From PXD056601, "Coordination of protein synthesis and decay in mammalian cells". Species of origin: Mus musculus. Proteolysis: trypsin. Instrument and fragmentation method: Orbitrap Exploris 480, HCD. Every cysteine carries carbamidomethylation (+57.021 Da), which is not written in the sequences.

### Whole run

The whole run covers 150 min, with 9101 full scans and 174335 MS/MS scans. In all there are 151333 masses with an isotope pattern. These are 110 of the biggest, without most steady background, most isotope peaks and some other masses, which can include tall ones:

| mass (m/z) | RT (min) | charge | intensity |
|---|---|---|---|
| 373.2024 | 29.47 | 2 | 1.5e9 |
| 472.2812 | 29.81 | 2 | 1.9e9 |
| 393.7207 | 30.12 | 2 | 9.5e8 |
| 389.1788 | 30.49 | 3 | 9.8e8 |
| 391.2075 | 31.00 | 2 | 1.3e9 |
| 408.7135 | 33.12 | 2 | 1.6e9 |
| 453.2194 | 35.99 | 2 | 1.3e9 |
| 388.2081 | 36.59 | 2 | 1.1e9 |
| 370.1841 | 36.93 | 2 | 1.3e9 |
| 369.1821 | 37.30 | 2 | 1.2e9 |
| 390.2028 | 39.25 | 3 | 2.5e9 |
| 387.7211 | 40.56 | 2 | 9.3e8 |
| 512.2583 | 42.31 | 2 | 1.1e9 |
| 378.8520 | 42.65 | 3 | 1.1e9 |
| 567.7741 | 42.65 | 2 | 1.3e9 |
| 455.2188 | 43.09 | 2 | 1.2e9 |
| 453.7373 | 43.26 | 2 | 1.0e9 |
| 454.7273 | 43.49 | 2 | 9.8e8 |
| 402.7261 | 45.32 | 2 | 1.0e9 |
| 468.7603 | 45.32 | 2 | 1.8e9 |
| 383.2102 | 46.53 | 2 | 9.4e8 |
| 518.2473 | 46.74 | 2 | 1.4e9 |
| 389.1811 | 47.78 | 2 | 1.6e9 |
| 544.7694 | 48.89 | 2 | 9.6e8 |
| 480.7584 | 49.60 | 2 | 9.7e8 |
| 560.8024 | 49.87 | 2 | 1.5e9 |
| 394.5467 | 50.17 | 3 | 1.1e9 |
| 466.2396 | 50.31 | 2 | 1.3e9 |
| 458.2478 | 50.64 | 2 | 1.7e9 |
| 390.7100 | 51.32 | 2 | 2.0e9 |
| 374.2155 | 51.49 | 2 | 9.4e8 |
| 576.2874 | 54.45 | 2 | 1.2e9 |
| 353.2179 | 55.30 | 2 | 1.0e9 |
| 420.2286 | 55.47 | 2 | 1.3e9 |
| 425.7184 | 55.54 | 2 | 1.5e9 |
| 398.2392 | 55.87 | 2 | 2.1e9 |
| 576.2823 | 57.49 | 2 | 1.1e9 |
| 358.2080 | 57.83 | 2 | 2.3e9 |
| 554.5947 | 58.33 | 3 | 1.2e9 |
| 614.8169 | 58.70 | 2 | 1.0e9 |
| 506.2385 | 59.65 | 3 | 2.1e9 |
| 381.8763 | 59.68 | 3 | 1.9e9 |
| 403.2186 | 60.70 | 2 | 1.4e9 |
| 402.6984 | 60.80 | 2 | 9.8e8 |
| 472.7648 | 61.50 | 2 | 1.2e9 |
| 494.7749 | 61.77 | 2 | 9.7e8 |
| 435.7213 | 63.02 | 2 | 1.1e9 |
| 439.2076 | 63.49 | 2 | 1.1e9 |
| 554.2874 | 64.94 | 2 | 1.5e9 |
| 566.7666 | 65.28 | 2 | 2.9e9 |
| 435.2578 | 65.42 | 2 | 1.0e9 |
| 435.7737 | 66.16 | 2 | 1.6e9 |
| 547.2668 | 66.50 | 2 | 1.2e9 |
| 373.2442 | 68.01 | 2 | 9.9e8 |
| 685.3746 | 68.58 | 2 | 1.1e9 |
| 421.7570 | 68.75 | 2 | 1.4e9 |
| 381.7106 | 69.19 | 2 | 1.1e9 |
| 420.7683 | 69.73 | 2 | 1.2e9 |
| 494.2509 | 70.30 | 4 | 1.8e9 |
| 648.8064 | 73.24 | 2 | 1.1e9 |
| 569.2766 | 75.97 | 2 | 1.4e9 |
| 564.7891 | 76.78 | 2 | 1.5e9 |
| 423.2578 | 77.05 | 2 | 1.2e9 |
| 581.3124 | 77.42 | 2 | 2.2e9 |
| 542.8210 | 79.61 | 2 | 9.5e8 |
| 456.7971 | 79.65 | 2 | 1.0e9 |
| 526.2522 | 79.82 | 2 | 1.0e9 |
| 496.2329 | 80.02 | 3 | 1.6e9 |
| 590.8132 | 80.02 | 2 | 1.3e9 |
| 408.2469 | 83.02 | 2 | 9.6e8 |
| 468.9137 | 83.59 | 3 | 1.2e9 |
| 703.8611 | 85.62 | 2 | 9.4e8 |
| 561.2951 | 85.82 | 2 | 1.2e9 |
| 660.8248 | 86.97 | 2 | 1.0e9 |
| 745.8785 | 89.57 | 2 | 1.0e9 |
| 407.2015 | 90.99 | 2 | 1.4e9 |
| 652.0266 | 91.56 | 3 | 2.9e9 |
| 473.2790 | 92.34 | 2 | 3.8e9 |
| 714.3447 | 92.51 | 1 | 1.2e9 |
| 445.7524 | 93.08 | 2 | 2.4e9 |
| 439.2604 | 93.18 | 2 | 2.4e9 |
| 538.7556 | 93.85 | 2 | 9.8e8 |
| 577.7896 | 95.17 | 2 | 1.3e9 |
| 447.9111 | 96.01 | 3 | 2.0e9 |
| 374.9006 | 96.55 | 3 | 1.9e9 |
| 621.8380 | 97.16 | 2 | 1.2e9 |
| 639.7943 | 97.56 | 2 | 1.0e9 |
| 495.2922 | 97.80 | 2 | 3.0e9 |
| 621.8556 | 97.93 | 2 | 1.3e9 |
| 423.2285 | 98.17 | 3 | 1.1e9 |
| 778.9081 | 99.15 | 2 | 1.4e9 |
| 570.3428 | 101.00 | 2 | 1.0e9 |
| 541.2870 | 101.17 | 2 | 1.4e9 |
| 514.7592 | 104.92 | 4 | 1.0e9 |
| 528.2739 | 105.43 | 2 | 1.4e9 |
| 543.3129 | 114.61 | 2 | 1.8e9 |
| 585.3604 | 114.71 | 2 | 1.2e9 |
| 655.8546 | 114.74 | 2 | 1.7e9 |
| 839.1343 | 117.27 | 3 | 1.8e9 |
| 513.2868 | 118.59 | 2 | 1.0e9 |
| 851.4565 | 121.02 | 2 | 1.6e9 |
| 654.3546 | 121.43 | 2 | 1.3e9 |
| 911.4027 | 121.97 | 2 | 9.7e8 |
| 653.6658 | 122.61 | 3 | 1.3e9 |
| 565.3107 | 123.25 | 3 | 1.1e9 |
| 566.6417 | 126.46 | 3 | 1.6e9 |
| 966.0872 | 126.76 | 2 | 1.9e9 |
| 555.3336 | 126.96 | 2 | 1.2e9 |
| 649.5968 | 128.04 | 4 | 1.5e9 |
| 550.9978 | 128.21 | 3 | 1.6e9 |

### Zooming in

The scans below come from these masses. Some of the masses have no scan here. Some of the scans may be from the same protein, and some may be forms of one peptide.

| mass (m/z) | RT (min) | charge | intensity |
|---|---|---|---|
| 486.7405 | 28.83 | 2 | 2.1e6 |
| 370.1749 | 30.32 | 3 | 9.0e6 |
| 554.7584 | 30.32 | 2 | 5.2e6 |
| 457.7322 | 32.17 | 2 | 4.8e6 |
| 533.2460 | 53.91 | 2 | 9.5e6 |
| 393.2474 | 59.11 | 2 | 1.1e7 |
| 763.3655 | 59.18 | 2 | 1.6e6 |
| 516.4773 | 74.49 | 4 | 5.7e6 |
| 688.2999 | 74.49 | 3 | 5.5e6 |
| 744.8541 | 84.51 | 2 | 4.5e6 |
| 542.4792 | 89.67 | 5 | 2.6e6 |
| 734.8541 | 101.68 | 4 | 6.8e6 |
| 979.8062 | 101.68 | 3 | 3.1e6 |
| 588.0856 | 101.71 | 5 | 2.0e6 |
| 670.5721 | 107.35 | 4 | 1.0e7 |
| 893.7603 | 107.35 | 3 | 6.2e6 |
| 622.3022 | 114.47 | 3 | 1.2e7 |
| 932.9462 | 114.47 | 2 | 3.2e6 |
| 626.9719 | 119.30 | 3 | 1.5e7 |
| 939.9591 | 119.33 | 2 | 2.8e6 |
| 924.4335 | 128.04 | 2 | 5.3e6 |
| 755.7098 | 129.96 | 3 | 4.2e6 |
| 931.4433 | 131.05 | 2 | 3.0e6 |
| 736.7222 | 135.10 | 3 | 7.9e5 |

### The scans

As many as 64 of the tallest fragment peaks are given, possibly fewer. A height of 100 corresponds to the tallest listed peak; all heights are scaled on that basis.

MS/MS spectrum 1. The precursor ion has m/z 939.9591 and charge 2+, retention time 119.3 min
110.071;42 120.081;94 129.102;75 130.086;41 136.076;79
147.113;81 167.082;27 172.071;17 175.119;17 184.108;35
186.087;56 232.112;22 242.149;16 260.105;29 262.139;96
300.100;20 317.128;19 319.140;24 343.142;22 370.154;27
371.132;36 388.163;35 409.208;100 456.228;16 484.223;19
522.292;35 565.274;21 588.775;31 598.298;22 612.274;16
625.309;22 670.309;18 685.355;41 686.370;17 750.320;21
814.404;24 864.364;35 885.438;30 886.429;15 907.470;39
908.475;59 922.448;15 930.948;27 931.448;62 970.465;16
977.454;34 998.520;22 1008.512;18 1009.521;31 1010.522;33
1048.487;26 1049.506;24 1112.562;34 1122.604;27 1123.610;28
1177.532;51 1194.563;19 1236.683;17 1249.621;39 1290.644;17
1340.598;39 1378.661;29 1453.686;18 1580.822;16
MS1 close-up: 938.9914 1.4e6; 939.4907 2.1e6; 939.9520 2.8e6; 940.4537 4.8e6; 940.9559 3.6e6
ID: QMGAIEHNLAEYLFDK (99%)
Matched peaks: 110.071 (imm(H)), 120.081 (imm(F)), 129.102 (y1-18), 130.086 (y1-17), 136.076 (imm(Y)), 147.113 (y1), 232.112 (a2), 242.149 (internal-GAI), 260.105 (b2), 262.139 (y2), 300.100 (b3-17), 317.128 (b3), 370.154 (b4-18), 388.163 (b4), 409.208 (y3), 484.223 (b5-17), 522.292 (y4), 588.775 (b11-18^2), 625.309 (y10^2), 670.309 (b12-18^2), 685.355 (y5), 750.320 (b7-17), 814.404 (y6), 864.364 (b8-17), 885.438 (y7), 930.948 (precursor-18^2), 931.448 (precursor-17^2), 977.454 (b9-17), 998.520 (y8), 1048.487 (b10-17), 1112.562 (y9), 1177.532 (b11-17), 1194.563 (b11), 1249.621 (y10), 1340.598 (b12-17), 1378.661 (y11), 1453.686 (b13-17)

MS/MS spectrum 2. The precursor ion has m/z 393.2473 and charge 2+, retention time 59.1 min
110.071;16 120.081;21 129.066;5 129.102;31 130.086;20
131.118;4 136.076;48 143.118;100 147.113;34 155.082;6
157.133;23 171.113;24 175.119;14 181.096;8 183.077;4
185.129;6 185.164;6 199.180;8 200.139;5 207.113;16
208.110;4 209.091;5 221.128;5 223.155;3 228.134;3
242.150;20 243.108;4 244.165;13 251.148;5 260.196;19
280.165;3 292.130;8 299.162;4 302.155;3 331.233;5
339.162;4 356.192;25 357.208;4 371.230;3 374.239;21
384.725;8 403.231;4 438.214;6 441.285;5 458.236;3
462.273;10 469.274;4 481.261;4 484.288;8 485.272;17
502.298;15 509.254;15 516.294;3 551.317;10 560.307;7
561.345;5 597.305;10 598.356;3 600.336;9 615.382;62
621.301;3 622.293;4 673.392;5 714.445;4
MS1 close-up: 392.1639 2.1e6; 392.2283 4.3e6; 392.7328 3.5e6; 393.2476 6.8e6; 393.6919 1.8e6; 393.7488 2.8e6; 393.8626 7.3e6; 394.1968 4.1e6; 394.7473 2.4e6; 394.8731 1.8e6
ID: AVLQNLK (99%)
Matched peaks: 129.102 (y1-18), 130.086 (y1-17), 143.118 (a2), 147.113 (y1), 171.113 (b2), 200.139 (internal-NL-28), 228.134 (internal-NL), 242.150 (internal-LQ), 243.108 (internal-QN), 260.196 (y2), 356.192 (internal-LQN), 357.208 (y3-17), 374.239 (y3), 469.274 (internal-LQNL), 484.288 (y4-18), 485.272 (y4-17), 502.298 (y4), 598.356 (y5-17), 615.382 (y5), 714.445 (y6)

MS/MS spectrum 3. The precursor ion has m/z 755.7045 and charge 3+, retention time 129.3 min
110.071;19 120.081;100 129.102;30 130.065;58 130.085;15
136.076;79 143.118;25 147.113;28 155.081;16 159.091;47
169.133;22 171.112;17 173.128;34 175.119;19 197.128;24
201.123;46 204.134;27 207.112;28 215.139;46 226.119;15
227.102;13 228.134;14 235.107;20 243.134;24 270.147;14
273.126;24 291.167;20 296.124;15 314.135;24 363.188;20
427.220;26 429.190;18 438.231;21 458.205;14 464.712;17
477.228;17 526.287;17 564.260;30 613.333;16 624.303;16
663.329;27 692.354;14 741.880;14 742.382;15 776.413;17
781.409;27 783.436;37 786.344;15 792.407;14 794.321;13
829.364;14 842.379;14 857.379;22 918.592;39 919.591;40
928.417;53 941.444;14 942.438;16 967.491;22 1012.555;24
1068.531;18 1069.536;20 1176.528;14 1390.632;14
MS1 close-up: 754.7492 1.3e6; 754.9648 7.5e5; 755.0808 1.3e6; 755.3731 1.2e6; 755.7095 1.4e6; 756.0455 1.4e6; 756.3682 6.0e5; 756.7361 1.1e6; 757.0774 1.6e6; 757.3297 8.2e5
ID: VPMGSGQEAAVAVTWTEIFSGK (90%)
Matched peaks: 120.081 (imm(F)), 129.102 (y1-18), 130.085 (y1-17), 147.113 (y1), 159.091 (imm(W)), 169.133 (a2), 197.128 (b2), 204.134 (y2), 291.167 (y3), 438.231 (y4), 663.329 (y6-17), 781.409 (y7), 786.344 (b8), 857.379 (b9), 928.417 (b10), 967.491 (y8), 1068.531 (y9), 1069.536 (y9+i)

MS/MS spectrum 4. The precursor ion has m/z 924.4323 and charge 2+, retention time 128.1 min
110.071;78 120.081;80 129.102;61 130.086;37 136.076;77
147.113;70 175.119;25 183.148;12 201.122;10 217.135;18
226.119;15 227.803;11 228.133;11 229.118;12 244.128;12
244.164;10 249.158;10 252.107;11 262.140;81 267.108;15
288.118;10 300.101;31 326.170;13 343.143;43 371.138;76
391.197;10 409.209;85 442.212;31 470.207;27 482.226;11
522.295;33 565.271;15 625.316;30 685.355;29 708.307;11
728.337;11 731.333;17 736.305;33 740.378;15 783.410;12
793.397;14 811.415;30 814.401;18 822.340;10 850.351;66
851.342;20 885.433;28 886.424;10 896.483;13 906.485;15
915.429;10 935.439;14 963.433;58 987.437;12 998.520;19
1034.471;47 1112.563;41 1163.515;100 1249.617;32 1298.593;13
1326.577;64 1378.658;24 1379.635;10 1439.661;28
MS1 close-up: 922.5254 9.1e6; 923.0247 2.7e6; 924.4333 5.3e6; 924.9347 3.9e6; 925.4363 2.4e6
ID: (pyro)-QMGAVEHNLAEYLFDK (99%)
Matched peaks: 110.071 (imm(H)), 120.081 (imm(F)), 129.102 (y1-18), 130.086 (y1-17), 136.076 (imm(Y)), 147.113 (y1), 201.122 (internal-VE-28), 228.133 (internal-NL), 229.118 (internal-VE), 244.128 (y2-18), 252.107 (internal-HN), 262.140 (y2), 267.108 (internal-EH), 300.101 (b3), 343.143 (a4), 371.138 (b4), 391.197 (y3-18), 409.209 (y3), 442.212 (a5), 470.207 (b5), 482.226 (b9^2), 522.295 (y4), 625.316 (y10^2), 685.355 (y5), 736.305 (b7), 814.401 (y6), 850.351 (b8), 885.433 (y7), 915.429 (precursor-18^2), 935.439 (a9), 963.433 (b9), 998.520 (y8), 1034.471 (b10), 1112.563 (y9), 1163.515 (b11), 1249.617 (y10), 1326.577 (b12), 1378.658 (y11), 1439.661 (b13)

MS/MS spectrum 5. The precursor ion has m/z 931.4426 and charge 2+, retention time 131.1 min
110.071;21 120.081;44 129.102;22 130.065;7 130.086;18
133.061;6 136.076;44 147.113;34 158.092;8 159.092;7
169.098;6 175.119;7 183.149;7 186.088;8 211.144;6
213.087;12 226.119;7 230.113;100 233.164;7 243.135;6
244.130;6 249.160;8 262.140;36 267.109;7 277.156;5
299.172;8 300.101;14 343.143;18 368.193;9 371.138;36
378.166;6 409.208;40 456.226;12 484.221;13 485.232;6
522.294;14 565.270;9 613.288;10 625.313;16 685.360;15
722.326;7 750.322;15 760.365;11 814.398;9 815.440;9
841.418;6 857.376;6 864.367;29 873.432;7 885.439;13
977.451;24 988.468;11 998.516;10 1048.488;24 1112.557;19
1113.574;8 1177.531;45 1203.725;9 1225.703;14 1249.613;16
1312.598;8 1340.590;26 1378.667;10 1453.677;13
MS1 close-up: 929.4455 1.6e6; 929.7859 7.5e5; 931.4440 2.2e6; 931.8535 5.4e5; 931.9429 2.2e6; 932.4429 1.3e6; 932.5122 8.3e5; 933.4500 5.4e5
Against scan 1, this peptide measures about 17.03 Da lighter. Recurring here: that scan's y5, y6, y7, y8, y9, y10, y10^2 and y11. Shifted by that mass: scan 1's b3 to 300.101, b4 to 371.138, b11 to 1177.531.
ID: (pyro)-QMGAIEHNLAEYLFDK (99%)
Matched peaks: 110.071 (imm(H)), 120.081 (imm(F)), 129.102 (y1-18), 130.086 (y1-17), 136.076 (imm(Y)), 147.113 (y1), 243.135 (internal-IE), 244.130 (y2-18), 249.160 (internal-YL-28), 262.140 (y2), 267.109 (internal-EH), 277.156 (internal-YL), 299.172 (internal-NLA), 300.101 (b3), 343.143 (a4), 371.138 (b4), 409.208 (y3), 456.226 (a5), 484.221 (b5), 522.294 (y4), 625.313 (y10^2), 685.360 (y5), 722.326 (a7), 750.322 (b7), 814.398 (y6), 864.367 (b8), 885.439 (y7), 977.451 (b9), 998.516 (y8), 1048.488 (b10), 1112.557 (y9), 1177.531 (b11), 1249.613 (y10), 1312.598 (a12), 1340.590 (b12), 1378.667 (y11), 1453.677 (b13)

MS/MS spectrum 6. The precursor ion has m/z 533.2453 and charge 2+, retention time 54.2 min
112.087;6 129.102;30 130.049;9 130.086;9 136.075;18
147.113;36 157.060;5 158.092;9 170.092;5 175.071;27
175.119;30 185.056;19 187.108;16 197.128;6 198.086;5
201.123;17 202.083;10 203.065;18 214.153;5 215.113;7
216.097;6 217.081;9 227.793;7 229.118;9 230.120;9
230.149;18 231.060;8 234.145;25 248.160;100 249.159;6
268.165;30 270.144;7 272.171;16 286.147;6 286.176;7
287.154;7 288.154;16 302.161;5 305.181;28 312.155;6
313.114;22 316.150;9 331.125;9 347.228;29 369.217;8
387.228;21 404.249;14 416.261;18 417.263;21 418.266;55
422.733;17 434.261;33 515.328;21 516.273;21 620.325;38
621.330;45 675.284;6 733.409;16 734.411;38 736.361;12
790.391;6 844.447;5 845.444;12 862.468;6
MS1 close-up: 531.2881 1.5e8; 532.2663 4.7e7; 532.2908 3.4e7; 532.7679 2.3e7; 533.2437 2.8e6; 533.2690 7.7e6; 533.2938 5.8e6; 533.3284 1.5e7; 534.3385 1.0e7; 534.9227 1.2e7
ID: DDVAQENFK (90%)
Matched peaks: 129.102 (y1-18), 130.086 (y1-17), 147.113 (y1), 203.065 (a2), 231.060 (b2), 736.361 (y6)
Further peaks fit a co-eluting peptide: DSQLSEVASK [z=2] - 234.145 (y2), 305.181 (y3), 331.125 (b3), 404.249 (y4), 620.325 (y6), 733.409 (y7)

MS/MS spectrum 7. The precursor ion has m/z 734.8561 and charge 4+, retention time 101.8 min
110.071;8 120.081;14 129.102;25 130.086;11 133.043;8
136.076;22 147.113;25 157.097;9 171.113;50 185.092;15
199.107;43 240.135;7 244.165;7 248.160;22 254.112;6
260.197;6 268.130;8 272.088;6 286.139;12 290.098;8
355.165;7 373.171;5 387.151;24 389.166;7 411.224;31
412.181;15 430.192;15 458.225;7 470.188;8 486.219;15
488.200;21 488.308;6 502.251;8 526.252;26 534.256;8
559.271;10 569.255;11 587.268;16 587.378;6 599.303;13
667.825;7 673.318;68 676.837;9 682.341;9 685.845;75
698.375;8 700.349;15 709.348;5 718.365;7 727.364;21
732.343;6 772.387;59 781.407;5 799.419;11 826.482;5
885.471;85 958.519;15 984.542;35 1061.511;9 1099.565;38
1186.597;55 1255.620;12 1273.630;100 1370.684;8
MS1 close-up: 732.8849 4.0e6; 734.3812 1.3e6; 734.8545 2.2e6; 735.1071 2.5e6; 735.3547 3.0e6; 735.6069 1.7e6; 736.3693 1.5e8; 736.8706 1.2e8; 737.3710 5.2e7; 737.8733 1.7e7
ID: EKGDPHLCHFLEQNCLDQQVDILK (90%)
Matched peaks: 110.071 (imm(H)), 120.081 (imm(F)), 129.102 (y1-18), 130.086 (y1-17), 133.043 (imm(C(cam))), 147.113 (y1), 240.135 (b2-18), 260.197 (y2), 412.181 (b4-18), 430.192 (b4), 488.308 (y4), 569.255 (b14^3), 587.378 (y5), 667.825 (b11^2), 732.343 (b12^2), 958.519 (y8)

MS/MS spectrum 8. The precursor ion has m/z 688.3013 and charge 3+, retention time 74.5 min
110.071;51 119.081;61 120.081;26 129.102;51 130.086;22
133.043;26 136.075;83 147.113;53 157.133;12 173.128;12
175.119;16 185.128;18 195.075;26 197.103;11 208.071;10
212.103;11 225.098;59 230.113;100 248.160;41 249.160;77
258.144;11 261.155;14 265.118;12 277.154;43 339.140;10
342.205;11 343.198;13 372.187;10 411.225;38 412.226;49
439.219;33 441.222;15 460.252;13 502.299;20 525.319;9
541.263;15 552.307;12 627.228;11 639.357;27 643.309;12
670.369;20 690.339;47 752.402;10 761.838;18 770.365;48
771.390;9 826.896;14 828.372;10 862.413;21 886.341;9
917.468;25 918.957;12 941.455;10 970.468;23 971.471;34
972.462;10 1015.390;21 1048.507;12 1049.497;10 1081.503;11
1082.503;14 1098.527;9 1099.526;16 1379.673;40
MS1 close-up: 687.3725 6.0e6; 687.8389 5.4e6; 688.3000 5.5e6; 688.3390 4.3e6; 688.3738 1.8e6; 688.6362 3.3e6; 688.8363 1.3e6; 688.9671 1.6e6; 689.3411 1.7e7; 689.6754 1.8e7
ID: SHNCQTSAEMFMHLQNK (99%)
Matched peaks: 110.071 (imm(H)), 120.081 (imm(F)), 129.102 (y1-18), 130.086 (y1-17), 133.043 (imm(C(cam))), 147.113 (y1), 197.103 (a2), 225.098 (b2), 261.155 (y2), 339.140 (b3), 372.187 (y3-17), 502.299 (y4), 627.228 (b5), 639.357 (y5), 886.341 (b8), 917.468 (y7), 1015.390 (b9), 1048.507 (y8)

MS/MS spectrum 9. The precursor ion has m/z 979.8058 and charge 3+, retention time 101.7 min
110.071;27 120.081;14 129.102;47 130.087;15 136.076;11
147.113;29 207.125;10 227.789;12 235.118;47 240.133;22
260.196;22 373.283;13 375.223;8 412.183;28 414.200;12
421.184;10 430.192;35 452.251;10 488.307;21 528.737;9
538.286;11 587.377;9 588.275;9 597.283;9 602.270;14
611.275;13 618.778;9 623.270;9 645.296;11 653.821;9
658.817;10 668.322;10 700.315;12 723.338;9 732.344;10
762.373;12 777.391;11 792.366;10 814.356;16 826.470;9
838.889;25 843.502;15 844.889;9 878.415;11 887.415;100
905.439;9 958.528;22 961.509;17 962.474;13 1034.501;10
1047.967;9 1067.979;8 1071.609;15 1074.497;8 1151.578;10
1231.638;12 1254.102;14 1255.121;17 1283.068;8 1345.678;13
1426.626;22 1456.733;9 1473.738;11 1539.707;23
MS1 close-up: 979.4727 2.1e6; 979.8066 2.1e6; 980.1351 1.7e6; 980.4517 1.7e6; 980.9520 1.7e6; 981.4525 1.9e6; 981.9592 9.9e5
ID: EKGDPHLCHFLEQNCLDQQVDILK with an M+1 precursor (99%)
Matched peaks: 110.071 (imm(H)), 120.081 (imm(F)), 129.102 (y1-18), 130.087 (y1-17), 147.113 (y1), 207.125 (internal-PH-28), 235.118 (internal-PH), 240.133 (b2-18), 260.196 (y2), 373.283 (y3), 412.183 (b4-18), 430.192 (b4), 488.307 (y4), 528.737 (b9-18^2), 587.377 (y5), 602.270 (b10-18^2), 611.275 (b10^2), 645.296 (internal-PHLCH), 658.817 (b11-18^2), 723.338 (b12-18^2), 732.344 (b12^2), 777.391 (b7), 792.366 (internal-PHLCHF), 826.470 (y7-17), 843.502 (y7), 844.889 (b14-17^2), 958.528 (y8), 1071.609 (y9), 1074.497 (b9), 1231.638 (y10), 1254.102 (y20^2), 1345.678 (y11), 1456.733 (y12-17), 1473.738 (y12)

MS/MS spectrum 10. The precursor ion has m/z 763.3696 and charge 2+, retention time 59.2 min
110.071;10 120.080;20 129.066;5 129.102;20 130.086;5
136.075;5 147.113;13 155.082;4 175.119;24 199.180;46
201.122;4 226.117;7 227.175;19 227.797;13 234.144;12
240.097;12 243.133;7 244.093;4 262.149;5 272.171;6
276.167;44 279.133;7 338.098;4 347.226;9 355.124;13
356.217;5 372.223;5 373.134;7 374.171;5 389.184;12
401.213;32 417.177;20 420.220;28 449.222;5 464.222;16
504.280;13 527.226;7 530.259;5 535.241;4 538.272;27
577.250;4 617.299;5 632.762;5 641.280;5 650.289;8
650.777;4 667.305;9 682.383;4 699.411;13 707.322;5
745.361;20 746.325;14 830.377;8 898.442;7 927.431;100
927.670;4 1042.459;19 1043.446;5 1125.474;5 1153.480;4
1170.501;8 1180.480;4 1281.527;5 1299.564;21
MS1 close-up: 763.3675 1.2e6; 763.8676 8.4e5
ID: LIEQDPYEHPER (99%)
Matched peaks: 110.071 (imm(H)), 136.075 (imm(Y)), 175.119 (y1), 199.180 (a2), 227.175 (b2), 243.133 (internal-IE), 244.093 (internal-QD), 355.124 (internal-EQD-18), 356.217 (b3), 373.134 (internal-EQD), 401.213 (y3), 464.222 (y7^2), 527.226 (internal-PYEH), 538.272 (y4), 577.250 (y9-17^2), 641.280 (y10-18^2), 830.377 (y6), 927.431 (y7), 1042.459 (y8), 1153.480 (y9-17), 1299.564 (y10)

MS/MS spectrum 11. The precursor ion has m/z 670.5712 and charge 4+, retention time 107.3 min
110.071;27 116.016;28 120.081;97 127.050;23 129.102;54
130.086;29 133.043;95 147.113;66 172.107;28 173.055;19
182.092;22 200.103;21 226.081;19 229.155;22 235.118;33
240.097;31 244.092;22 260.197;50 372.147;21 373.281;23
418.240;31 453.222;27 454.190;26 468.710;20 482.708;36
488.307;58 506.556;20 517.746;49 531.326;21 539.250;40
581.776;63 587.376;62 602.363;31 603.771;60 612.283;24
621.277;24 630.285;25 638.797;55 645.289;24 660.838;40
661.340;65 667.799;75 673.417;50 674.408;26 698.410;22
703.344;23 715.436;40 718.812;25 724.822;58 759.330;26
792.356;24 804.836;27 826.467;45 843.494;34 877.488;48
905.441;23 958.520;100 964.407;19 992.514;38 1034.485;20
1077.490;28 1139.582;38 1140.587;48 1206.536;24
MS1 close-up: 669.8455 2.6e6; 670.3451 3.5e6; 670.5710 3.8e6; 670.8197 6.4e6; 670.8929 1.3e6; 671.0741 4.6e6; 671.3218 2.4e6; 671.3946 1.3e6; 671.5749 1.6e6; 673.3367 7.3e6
Compared with scan 7, this peptide measures about 257.14 Da lighter. Recurring here: that scan's y1, y2, y4, y5 and y8. Shifted by that mass, divided by the ion's charge: scan 7's b4 to 173.055 (b2 here), b11^2 to 539.250 (b9^2 here), b12^2 to 603.771 (b10^2 here).
ID: GDPHLCHFLEQNCLDQQVDILK (99%)
Matched peaks: 110.071 (imm(H)), 120.081 (imm(F)), 129.102 (y1-18), 130.086 (y1-17), 133.043 (imm(C(cam))), 147.113 (y1), 173.055 (b2), 235.118 (internal-PH), 244.092 (internal-DQ), 260.197 (y2), 373.281 (y3), 482.708 (b8^2), 488.307 (y4), 539.250 (b9^2), 587.376 (y5), 603.771 (b10^2), 645.289 (internal-PHLCH), 667.799 (b11^2), 698.410 (y6-17), 715.436 (y6), 724.822 (b12^2), 792.356 (internal-PHLCHF), 804.836 (b13^2), 826.467 (y7-17), 843.494 (y7), 958.520 (y8), 964.407 (b8), 1077.490 (b9), 1206.536 (b10)
Further peaks fit a co-eluting peptide: QAFDGFAALGVSR [z=2] - 200.103 (b2), 418.240 (y4), 531.326 (y5), 602.363 (y6), 877.488 (y9), 992.514 (y10), 1139.582 (y11)

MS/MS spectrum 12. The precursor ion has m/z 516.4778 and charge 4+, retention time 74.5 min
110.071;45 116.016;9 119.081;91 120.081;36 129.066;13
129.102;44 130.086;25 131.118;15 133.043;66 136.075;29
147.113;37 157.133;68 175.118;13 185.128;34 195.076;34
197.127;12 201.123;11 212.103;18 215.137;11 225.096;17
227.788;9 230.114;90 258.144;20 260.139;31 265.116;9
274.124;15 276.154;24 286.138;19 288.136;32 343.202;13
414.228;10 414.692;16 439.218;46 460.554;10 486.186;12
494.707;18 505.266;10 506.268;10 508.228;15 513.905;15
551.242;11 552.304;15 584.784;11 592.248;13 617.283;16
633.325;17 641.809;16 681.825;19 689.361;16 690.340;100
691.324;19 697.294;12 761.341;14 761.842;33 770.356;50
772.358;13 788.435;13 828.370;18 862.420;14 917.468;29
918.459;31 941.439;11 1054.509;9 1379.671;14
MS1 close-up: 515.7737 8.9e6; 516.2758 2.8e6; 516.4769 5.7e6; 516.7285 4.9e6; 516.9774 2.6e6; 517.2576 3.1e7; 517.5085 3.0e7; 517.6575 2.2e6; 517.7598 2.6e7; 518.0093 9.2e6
The same neutral mass as scan 8, at another charge and at about the same time. The peaks in common include scan 8's b2, y1 and y7.
ID: SHNCQTSAEMFMHLQNK (60%)
Matched peaks: 110.071 (imm(H)), 120.081 (imm(F)), 129.102 (y1-18), 130.086 (y1-17), 133.043 (imm(C(cam))), 147.113 (y1), 225.096 (b2), 917.468 (y7)
Further peaks fit a co-eluting peptide: TQIAICPNNHEVHIYEK [z=4] - 230.114 (b2), 276.154 (y2), 439.218 (y3), 552.304 (y4), 689.361 (y5), 788.435 (y6), 1379.671 (y11)

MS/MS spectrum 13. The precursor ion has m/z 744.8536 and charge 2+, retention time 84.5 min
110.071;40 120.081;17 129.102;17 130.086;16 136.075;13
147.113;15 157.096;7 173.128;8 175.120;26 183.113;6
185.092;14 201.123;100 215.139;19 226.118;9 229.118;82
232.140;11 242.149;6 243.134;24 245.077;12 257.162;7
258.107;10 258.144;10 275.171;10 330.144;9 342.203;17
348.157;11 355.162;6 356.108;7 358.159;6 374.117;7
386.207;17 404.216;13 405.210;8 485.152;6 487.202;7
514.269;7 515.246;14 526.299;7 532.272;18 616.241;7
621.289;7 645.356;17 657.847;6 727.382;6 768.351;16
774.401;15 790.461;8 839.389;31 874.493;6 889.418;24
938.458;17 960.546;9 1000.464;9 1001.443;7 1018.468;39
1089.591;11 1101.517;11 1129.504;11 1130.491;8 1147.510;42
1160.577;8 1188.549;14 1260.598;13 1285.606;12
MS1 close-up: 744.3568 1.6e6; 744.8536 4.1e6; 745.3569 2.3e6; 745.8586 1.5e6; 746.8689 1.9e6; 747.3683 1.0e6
ID: DLLEEDELQEQK (99%)
Matched peaks: 129.102 (y1-18), 130.086 (y1-17), 147.113 (y1), 201.123 (a2), 215.139 (internal-LE-28), 229.118 (b2), 242.149 (internal-LQ), 243.134 (internal-LE), 245.077 (internal-ED), 257.162 (y2-18), 258.107 (internal-QE), 258.144 (y2-17), 275.171 (y2), 342.203 (b3), 356.108 (internal-EED-18), 358.159 (internal-DEL), 374.117 (internal-EED), 386.207 (y3-18), 404.216 (y3), 487.202 (internal-LEED), 515.246 (y4-17), 532.272 (y4), 645.356 (y5), 774.401 (y6), 889.418 (y7), 1000.464 (y8-18), 1001.443 (y8-17), 1018.468 (y8), 1129.504 (y9-18), 1130.491 (y9-17), 1147.510 (y9), 1260.598 (y10)

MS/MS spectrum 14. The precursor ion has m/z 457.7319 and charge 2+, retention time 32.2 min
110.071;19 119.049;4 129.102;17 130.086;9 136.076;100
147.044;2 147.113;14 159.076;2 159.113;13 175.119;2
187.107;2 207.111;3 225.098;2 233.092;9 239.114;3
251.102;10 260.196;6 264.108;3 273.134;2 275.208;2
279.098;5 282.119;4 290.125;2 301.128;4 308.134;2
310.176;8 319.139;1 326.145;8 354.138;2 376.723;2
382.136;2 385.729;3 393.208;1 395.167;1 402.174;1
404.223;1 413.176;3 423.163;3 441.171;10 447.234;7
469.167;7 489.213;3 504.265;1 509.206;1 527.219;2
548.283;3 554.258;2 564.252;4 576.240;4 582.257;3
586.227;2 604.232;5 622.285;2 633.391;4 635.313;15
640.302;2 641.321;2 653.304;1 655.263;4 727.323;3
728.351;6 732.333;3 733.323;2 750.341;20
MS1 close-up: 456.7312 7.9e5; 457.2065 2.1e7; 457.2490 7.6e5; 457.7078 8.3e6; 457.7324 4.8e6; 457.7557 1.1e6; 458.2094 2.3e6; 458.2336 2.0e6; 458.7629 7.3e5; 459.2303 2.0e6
ID: SVSHEDIK (99%)
Matched peaks: 110.071 (imm(H)), 129.102 (y1-18), 130.086 (y1-17), 147.113 (y1), 159.113 (a2), 187.107 (b2), 260.196 (y2), 354.138 (internal-SHE), 382.136 (internal-HED), 469.167 (internal-SHED), 504.265 (y4), 641.321 (y5), 655.263 (b6), 728.351 (y6), 750.341 (b7-18)

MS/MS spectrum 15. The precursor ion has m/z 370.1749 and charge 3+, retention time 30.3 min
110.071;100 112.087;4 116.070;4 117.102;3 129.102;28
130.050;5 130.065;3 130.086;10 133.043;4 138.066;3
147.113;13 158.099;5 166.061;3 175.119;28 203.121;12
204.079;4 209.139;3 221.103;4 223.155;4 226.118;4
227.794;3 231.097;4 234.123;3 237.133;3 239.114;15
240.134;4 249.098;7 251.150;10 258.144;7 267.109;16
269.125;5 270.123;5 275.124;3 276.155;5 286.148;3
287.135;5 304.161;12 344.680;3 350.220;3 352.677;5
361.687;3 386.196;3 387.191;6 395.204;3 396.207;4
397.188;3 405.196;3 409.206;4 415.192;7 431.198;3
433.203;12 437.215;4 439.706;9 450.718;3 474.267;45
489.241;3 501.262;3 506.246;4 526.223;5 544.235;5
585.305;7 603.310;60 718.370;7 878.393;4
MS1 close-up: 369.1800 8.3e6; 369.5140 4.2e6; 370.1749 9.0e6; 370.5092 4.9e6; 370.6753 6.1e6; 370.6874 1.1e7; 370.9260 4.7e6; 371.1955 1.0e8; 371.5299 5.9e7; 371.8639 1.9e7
ID: MVCANKEEK (90%)
Matched peaks: 129.102 (y1-18), 130.086 (y1-17), 133.043 (imm(C(cam))), 147.113 (y1), 203.121 (a2), 258.144 (y2-18), 276.155 (y2), 387.191 (y3-18), 405.196 (y3), 431.198 (y7-17^2), 439.706 (y7^2), 489.241 (y8^2), 718.370 (y6), 878.393 (y7)

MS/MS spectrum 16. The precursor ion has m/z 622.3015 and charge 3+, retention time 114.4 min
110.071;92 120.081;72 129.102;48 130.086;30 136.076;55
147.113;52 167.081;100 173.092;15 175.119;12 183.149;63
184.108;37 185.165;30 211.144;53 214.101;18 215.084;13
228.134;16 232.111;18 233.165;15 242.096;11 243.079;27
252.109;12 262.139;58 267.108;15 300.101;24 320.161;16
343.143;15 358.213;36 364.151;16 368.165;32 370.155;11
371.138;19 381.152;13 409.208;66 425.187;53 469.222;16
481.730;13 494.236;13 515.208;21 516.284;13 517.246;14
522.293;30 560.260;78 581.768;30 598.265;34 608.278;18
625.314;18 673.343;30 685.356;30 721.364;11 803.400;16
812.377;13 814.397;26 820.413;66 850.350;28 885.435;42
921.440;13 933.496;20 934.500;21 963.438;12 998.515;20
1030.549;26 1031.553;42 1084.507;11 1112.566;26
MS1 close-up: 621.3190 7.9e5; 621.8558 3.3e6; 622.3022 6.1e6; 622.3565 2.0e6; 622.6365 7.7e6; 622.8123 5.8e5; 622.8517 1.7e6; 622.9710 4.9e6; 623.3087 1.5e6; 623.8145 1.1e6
Against scan 4, the neutral mass is about 17.03 Da heavier. Recurring here: scan 4's y3, y4, y5, y6, y7, y8, y9 and y10^2.
ID: QMGAVEHNLAEYLFDK (99%)
Matched peaks: 110.071 (imm(H)), 120.081 (imm(F)), 129.102 (y1-18), 130.086 (y1-17), 136.076 (imm(Y)), 147.113 (y1), 228.134 (internal-NL), 232.111 (a2), 242.096 (b2-18), 243.079 (b2-17), 252.109 (internal-HN), 262.139 (y2), 267.108 (internal-EH), 300.101 (b3-17), 364.151 (internal-AEY), 368.165 (b7-18^2), 370.155 (b4-18), 371.138 (b4-17), 381.152 (internal-EHN), 409.208 (y3), 425.187 (b8-18^2), 469.222 (b5-18), 481.730 (b9-18^2), 494.236 (internal-EHNL), 517.246 (b10-18^2), 522.293 (y4), 581.768 (b11-18^2), 598.265 (b6-18), 625.314 (y10^2), 685.356 (y5), 803.400 (y14^2), 814.397 (y6), 850.350 (b8-17), 885.435 (y7), 963.438 (b9-17), 998.515 (y8), 1112.566 (y9)
Further peaks fit a co-eluting peptide: VIPLFLPQCR [z=2] - 175.119 (y1), 560.260 (y4), 673.343 (y5), 820.413 (y6), 933.496 (y7), 1030.549 (y8)

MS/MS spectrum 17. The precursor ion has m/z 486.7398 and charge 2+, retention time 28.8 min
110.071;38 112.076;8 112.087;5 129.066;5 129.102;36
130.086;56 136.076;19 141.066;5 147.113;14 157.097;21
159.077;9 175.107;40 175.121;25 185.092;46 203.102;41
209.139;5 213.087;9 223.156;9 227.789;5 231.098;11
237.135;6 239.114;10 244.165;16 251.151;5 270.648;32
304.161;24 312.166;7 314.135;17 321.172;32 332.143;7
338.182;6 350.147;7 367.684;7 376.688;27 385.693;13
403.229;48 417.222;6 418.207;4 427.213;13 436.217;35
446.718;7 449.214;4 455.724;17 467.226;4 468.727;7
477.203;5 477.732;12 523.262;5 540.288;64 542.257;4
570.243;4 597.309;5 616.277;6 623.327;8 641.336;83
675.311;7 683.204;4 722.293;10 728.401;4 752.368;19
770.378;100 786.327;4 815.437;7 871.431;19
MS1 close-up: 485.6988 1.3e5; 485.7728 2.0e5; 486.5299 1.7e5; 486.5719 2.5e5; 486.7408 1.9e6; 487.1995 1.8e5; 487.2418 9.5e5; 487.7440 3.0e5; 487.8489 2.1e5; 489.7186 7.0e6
ID: TTETHVER (99%)
Matched peaks: 110.071 (imm(H)), 112.087 (imm(R-17)), 175.107 (a2), 175.121 (y1), 185.092 (b2-18), 203.102 (b2), 209.139 (internal-HV-28), 213.087 (internal-TE-18), 231.098 (internal-TE), 237.135 (internal-HV), 239.114 (internal-TH), 270.648 (y4^2), 304.161 (y2), 312.166 (y5-18^2), 314.135 (b3-18), 321.172 (y5^2), 332.143 (b3), 338.182 (internal-THV), 376.688 (y6-18^2), 385.693 (y6^2), 403.229 (y3), 427.213 (y7-18^2), 436.217 (y7^2), 467.226 (internal-ETHV), 477.732 (precursor-18^2), 523.262 (y4-17), 540.288 (y4), 623.327 (y5-18), 641.336 (y5), 752.368 (y6-18), 770.378 (y6), 871.431 (y7)

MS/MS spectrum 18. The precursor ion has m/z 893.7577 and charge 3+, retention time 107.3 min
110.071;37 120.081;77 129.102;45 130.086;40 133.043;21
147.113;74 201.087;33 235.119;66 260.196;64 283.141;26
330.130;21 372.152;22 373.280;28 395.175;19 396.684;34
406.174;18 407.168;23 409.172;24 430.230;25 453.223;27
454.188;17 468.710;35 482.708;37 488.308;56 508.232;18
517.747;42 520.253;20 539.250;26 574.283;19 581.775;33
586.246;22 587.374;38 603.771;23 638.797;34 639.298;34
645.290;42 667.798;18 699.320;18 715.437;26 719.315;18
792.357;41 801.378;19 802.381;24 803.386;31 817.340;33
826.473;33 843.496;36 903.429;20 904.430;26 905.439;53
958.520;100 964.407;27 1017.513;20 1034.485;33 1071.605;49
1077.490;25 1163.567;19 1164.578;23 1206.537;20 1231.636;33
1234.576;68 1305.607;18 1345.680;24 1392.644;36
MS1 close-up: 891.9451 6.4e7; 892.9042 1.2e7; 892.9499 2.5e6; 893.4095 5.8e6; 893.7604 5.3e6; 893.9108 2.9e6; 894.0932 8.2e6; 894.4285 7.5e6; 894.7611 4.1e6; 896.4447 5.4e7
The same neutral mass as scan 11, at another charge and at about the same time. Shared peaks include that scan's y1, y2, y3, y4, y5, y6, y7 and y8.
ID: GDPHLCHFLEQNCLDQQVDILK (99%)
Matched peaks: 110.071 (imm(H)), 120.081 (imm(F)), 129.102 (y1-18), 130.086 (y1-17), 133.043 (imm(C(cam))), 147.113 (y1), 235.119 (internal-PH), 260.196 (y2), 372.152 (internal-EQN), 373.280 (y3), 407.168 (b4), 409.172 (b7^2), 482.708 (b8^2), 488.308 (y4), 508.232 (internal-PHLC), 520.253 (b5), 539.250 (b9^2), 587.374 (y5), 603.771 (b10^2), 645.290 (internal-PHLCH), 667.798 (b11^2), 715.437 (y6), 792.357 (internal-PHLCHF), 817.340 (b7), 826.473 (y7-17), 843.496 (y7), 958.520 (y8), 964.407 (b8), 1071.605 (y9), 1077.490 (b9), 1206.537 (b10), 1231.636 (y10), 1345.680 (y11)
Further peaks fit a co-eluting peptide: GPQISAPSMDFNLEGPK [z=2] - 283.141 (b3), 430.230 (y4), 1234.576 (y11), 1305.607 (y12), 1392.644 (y13)

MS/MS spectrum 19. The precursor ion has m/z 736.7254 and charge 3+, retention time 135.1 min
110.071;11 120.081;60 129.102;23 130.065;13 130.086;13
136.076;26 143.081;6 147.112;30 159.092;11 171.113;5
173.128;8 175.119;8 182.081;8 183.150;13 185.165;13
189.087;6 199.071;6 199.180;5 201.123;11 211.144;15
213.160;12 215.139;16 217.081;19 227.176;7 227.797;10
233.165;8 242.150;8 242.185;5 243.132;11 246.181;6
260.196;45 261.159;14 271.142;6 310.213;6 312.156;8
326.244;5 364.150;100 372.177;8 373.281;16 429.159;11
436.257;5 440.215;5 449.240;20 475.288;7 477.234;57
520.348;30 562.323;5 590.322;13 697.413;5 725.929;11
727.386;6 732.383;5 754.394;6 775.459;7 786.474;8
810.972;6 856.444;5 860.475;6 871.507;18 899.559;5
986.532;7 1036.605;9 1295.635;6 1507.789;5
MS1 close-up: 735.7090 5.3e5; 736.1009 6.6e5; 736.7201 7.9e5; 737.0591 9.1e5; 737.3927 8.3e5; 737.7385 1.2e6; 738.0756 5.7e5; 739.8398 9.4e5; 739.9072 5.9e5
ID: AAQPTDDPLSLLDPLWTLNK (90%)
Matched peaks: 129.102 (y1-18), 130.086 (y1-17), 143.081 (b2), 147.112 (y1), 159.092 (imm(W)), 261.159 (y2), 271.142 (b3), 436.257 (y7^2), 475.288 (y4), 871.507 (y7), 986.532 (y8)

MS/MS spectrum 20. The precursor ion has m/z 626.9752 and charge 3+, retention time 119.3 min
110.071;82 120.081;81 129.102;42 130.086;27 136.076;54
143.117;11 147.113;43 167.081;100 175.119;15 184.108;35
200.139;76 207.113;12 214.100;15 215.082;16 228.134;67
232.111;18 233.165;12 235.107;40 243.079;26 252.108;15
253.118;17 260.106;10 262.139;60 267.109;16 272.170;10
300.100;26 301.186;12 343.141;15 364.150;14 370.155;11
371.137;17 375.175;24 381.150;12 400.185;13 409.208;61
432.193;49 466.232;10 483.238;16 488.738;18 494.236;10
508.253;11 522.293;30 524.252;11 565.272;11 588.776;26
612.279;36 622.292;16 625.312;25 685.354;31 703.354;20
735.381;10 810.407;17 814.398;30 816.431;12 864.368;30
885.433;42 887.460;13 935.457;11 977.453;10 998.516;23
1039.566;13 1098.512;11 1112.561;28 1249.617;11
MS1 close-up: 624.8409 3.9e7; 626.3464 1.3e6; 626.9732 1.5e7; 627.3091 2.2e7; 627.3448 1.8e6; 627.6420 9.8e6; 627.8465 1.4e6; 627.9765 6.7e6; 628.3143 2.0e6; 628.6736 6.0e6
The same neutral mass as scan 1, at another charge and at about the same time. Shared peaks include scan 1's y4, y5, y6, y7, y8, y9, y10 and y10^2.
ID: QMGAIEHNLAEYLFDK (99%)
Matched peaks: 110.071 (imm(H)), 120.081 (imm(F)), 129.102 (y1-18), 130.086 (y1-17), 136.076 (imm(Y)), 147.113 (y1), 200.139 (internal-NL-28), 228.134 (internal-NL), 232.111 (a2), 243.079 (b2-17), 252.108 (internal-HN), 260.106 (b2), 262.139 (y2), 267.109 (internal-EH), 300.100 (b3-17), 364.150 (internal-AEY), 370.155 (b4-18), 371.137 (b4-17), 375.175 (b7-18^2), 381.150 (internal-EHN), 409.208 (y3), 432.193 (b8-18^2), 483.238 (b5-18), 488.738 (b9-18^2), 494.236 (internal-IEHN), 522.293 (y4), 524.252 (b10-18^2), 588.776 (b11-18^2), 612.279 (b6-18), 625.312 (y10^2), 685.354 (y5), 810.407 (y14^2), 814.398 (y6), 864.368 (b8-17), 885.433 (y7), 977.453 (b9-17), 998.516 (y8), 1112.561 (y9), 1249.617 (y10)

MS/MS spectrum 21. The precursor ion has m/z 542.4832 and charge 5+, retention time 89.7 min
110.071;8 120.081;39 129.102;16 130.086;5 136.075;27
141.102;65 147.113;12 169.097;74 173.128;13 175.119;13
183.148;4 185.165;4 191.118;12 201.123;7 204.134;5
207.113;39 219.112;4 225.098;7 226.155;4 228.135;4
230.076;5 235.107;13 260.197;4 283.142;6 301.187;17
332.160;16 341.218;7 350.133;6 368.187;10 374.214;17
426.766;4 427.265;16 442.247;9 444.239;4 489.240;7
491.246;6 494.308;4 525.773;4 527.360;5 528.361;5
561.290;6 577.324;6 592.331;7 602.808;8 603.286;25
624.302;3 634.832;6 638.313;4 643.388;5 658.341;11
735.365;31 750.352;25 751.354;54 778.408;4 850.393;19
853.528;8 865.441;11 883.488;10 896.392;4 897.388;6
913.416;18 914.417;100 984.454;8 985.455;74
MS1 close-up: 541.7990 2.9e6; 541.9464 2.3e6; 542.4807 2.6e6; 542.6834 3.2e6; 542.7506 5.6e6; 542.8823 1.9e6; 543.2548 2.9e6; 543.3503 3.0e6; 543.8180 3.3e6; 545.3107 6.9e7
ID: SHIEIIHGYATFADGPRPTVEVNGK (90%)
Matched peaks: 110.071 (imm(H)), 120.081 (imm(F)), 129.102 (y1-18), 130.086 (y1-17), 136.075 (imm(Y)), 147.113 (y1), 204.134 (y2), 225.098 (b2), 444.239 (b8^2), 525.773 (b9^2), 561.290 (b10^2), 577.324 (y11^2), 602.808 (b11-18^2), 634.832 (y12^2), 735.365 (y14-17^2)

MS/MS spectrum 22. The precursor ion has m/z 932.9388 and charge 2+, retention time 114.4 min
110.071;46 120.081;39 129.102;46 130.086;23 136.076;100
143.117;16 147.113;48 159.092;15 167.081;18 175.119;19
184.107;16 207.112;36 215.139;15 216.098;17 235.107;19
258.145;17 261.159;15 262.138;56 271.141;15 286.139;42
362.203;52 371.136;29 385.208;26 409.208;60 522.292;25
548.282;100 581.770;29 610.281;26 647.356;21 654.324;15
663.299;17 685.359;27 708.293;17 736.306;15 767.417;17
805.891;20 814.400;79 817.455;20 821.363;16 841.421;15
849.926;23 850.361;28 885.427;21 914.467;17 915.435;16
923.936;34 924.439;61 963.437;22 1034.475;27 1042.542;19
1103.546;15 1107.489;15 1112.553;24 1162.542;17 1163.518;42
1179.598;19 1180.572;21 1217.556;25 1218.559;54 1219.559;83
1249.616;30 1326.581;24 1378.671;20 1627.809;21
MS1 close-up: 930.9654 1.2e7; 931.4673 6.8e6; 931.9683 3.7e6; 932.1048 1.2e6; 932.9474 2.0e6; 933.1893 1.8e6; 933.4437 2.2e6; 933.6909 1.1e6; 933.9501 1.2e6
The same neutral mass as scan 16, in a different charge state and at about the same time. Recurring here: scan 16's y1, y2, y3, y4, y5, y6, y7 and y9.
ID: QMGAVEHNLAEYLFDK (90%)
Matched peaks: 110.071 (imm(H)), 120.081 (imm(F)), 129.102 (y1-18), 130.086 (y1-17), 136.076 (imm(Y)), 147.113 (y1), 261.159 (internal-LF), 262.138 (y2), 371.136 (b4-17), 409.208 (y3), 522.292 (y4), 548.282 (y9-17^2), 581.770 (b11-18^2), 663.299 (b12-18^2), 685.359 (y5), 736.306 (b7-17), 814.400 (y6), 850.361 (b8-17), 885.427 (y7), 923.936 (precursor-18^2), 924.439 (precursor-17^2), 963.437 (b9-17), 1034.475 (b10-17), 1112.553 (y9), 1162.542 (b11-18), 1163.518 (b11-17), 1249.616 (y10), 1326.581 (b12-17), 1378.671 (y11)

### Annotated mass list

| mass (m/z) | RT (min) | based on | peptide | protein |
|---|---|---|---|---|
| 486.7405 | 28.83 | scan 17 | TTETHVER | Ptpn23 |
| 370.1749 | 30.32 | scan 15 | MVCANKEEK | Gsr |
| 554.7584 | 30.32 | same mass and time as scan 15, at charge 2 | MVCANKEEK | Gsr |
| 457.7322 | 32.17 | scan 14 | SVSHEDIK | Ptpn23 |
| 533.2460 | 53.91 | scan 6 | DDVAQENFK | Fthl17e |
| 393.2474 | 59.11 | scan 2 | AVLQNLK | Ptpn23 |
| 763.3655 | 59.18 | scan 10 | LIEQDPYEHPER | Ptpn23 |
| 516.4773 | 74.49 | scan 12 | SHNCQTSAEMFMHLQNK (uncertain) | Fthl17e, if the peptide is right |
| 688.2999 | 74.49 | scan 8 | SHNCQTSAEMFMHLQNK | Fthl17e |
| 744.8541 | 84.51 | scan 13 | DLLEEDELQEQK | Ptpn23 |
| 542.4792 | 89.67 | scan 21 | SHIEIIHGYATFADGPRPTVEVNGK | Gsr |
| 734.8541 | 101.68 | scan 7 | EKGDPHLCHFLEQNCLDQQVDILK | Fthl17e |
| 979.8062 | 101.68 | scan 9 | EKGDPHLCHFLEQNCLDQQVDILK with an M+1 precursor | Fthl17e |
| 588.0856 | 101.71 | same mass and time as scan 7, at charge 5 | EKGDPHLCHFLEQNCLDQQVDILK | Fthl17e |
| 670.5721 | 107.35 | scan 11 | GDPHLCHFLEQNCLDQQVDILK | Fthl17e |
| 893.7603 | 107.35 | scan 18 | GDPHLCHFLEQNCLDQQVDILK | Fthl17e |
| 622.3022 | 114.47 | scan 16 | QMGAVEHNLAEYLFDK | Fthl17e |
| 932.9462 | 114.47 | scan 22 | QMGAVEHNLAEYLFDK | Fthl17e |
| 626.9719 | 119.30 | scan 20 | QMGAIEHNLAEYLFDK | a variant or close relative of Fthl17e |
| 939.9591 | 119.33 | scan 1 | QMGAIEHNLAEYLFDK | a variant or close relative of Fthl17e |
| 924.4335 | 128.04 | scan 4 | (pyro)-QMGAVEHNLAEYLFDK | Fthl17e |
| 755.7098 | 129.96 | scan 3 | VPMGSGQEAAVAVTWTEIFSGK | Ptpn23 |
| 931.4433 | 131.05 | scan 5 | (pyro)-QMGAIEHNLAEYLFDK | a variant or close relative of Fthl17e |
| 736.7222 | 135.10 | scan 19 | AAQPTDDPLSLLDPLWTLNK | Ptpn23 |

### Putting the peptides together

- Scans 1, 4, 5, 6, 7, 8, 9, 11, 16, 18, 20 and 22: 6 peptides of Ferritin heavy polypeptide-like 17E (Fthl17e, Q99MX2) or of its close relatives. Scan 12 may belong here too.
- Scans 2, 3, 10, 13, 14, 17 and 19: 7 peptides of Tyrosine-protein phosphatase non-receptor type 23 (Ptpn23, Q6PB44). These scans cover residues 82-111, 461-472, 553-559, 1215-1226, 1381-1388 and 1672-1691 of its 1692 residues.
- Scans 15 and 21: 2 peptides of Glutathione reductase, mitochondrial (Gsr, P47791). These scans cover residues 143-167 and 443-451 of its 500 residues.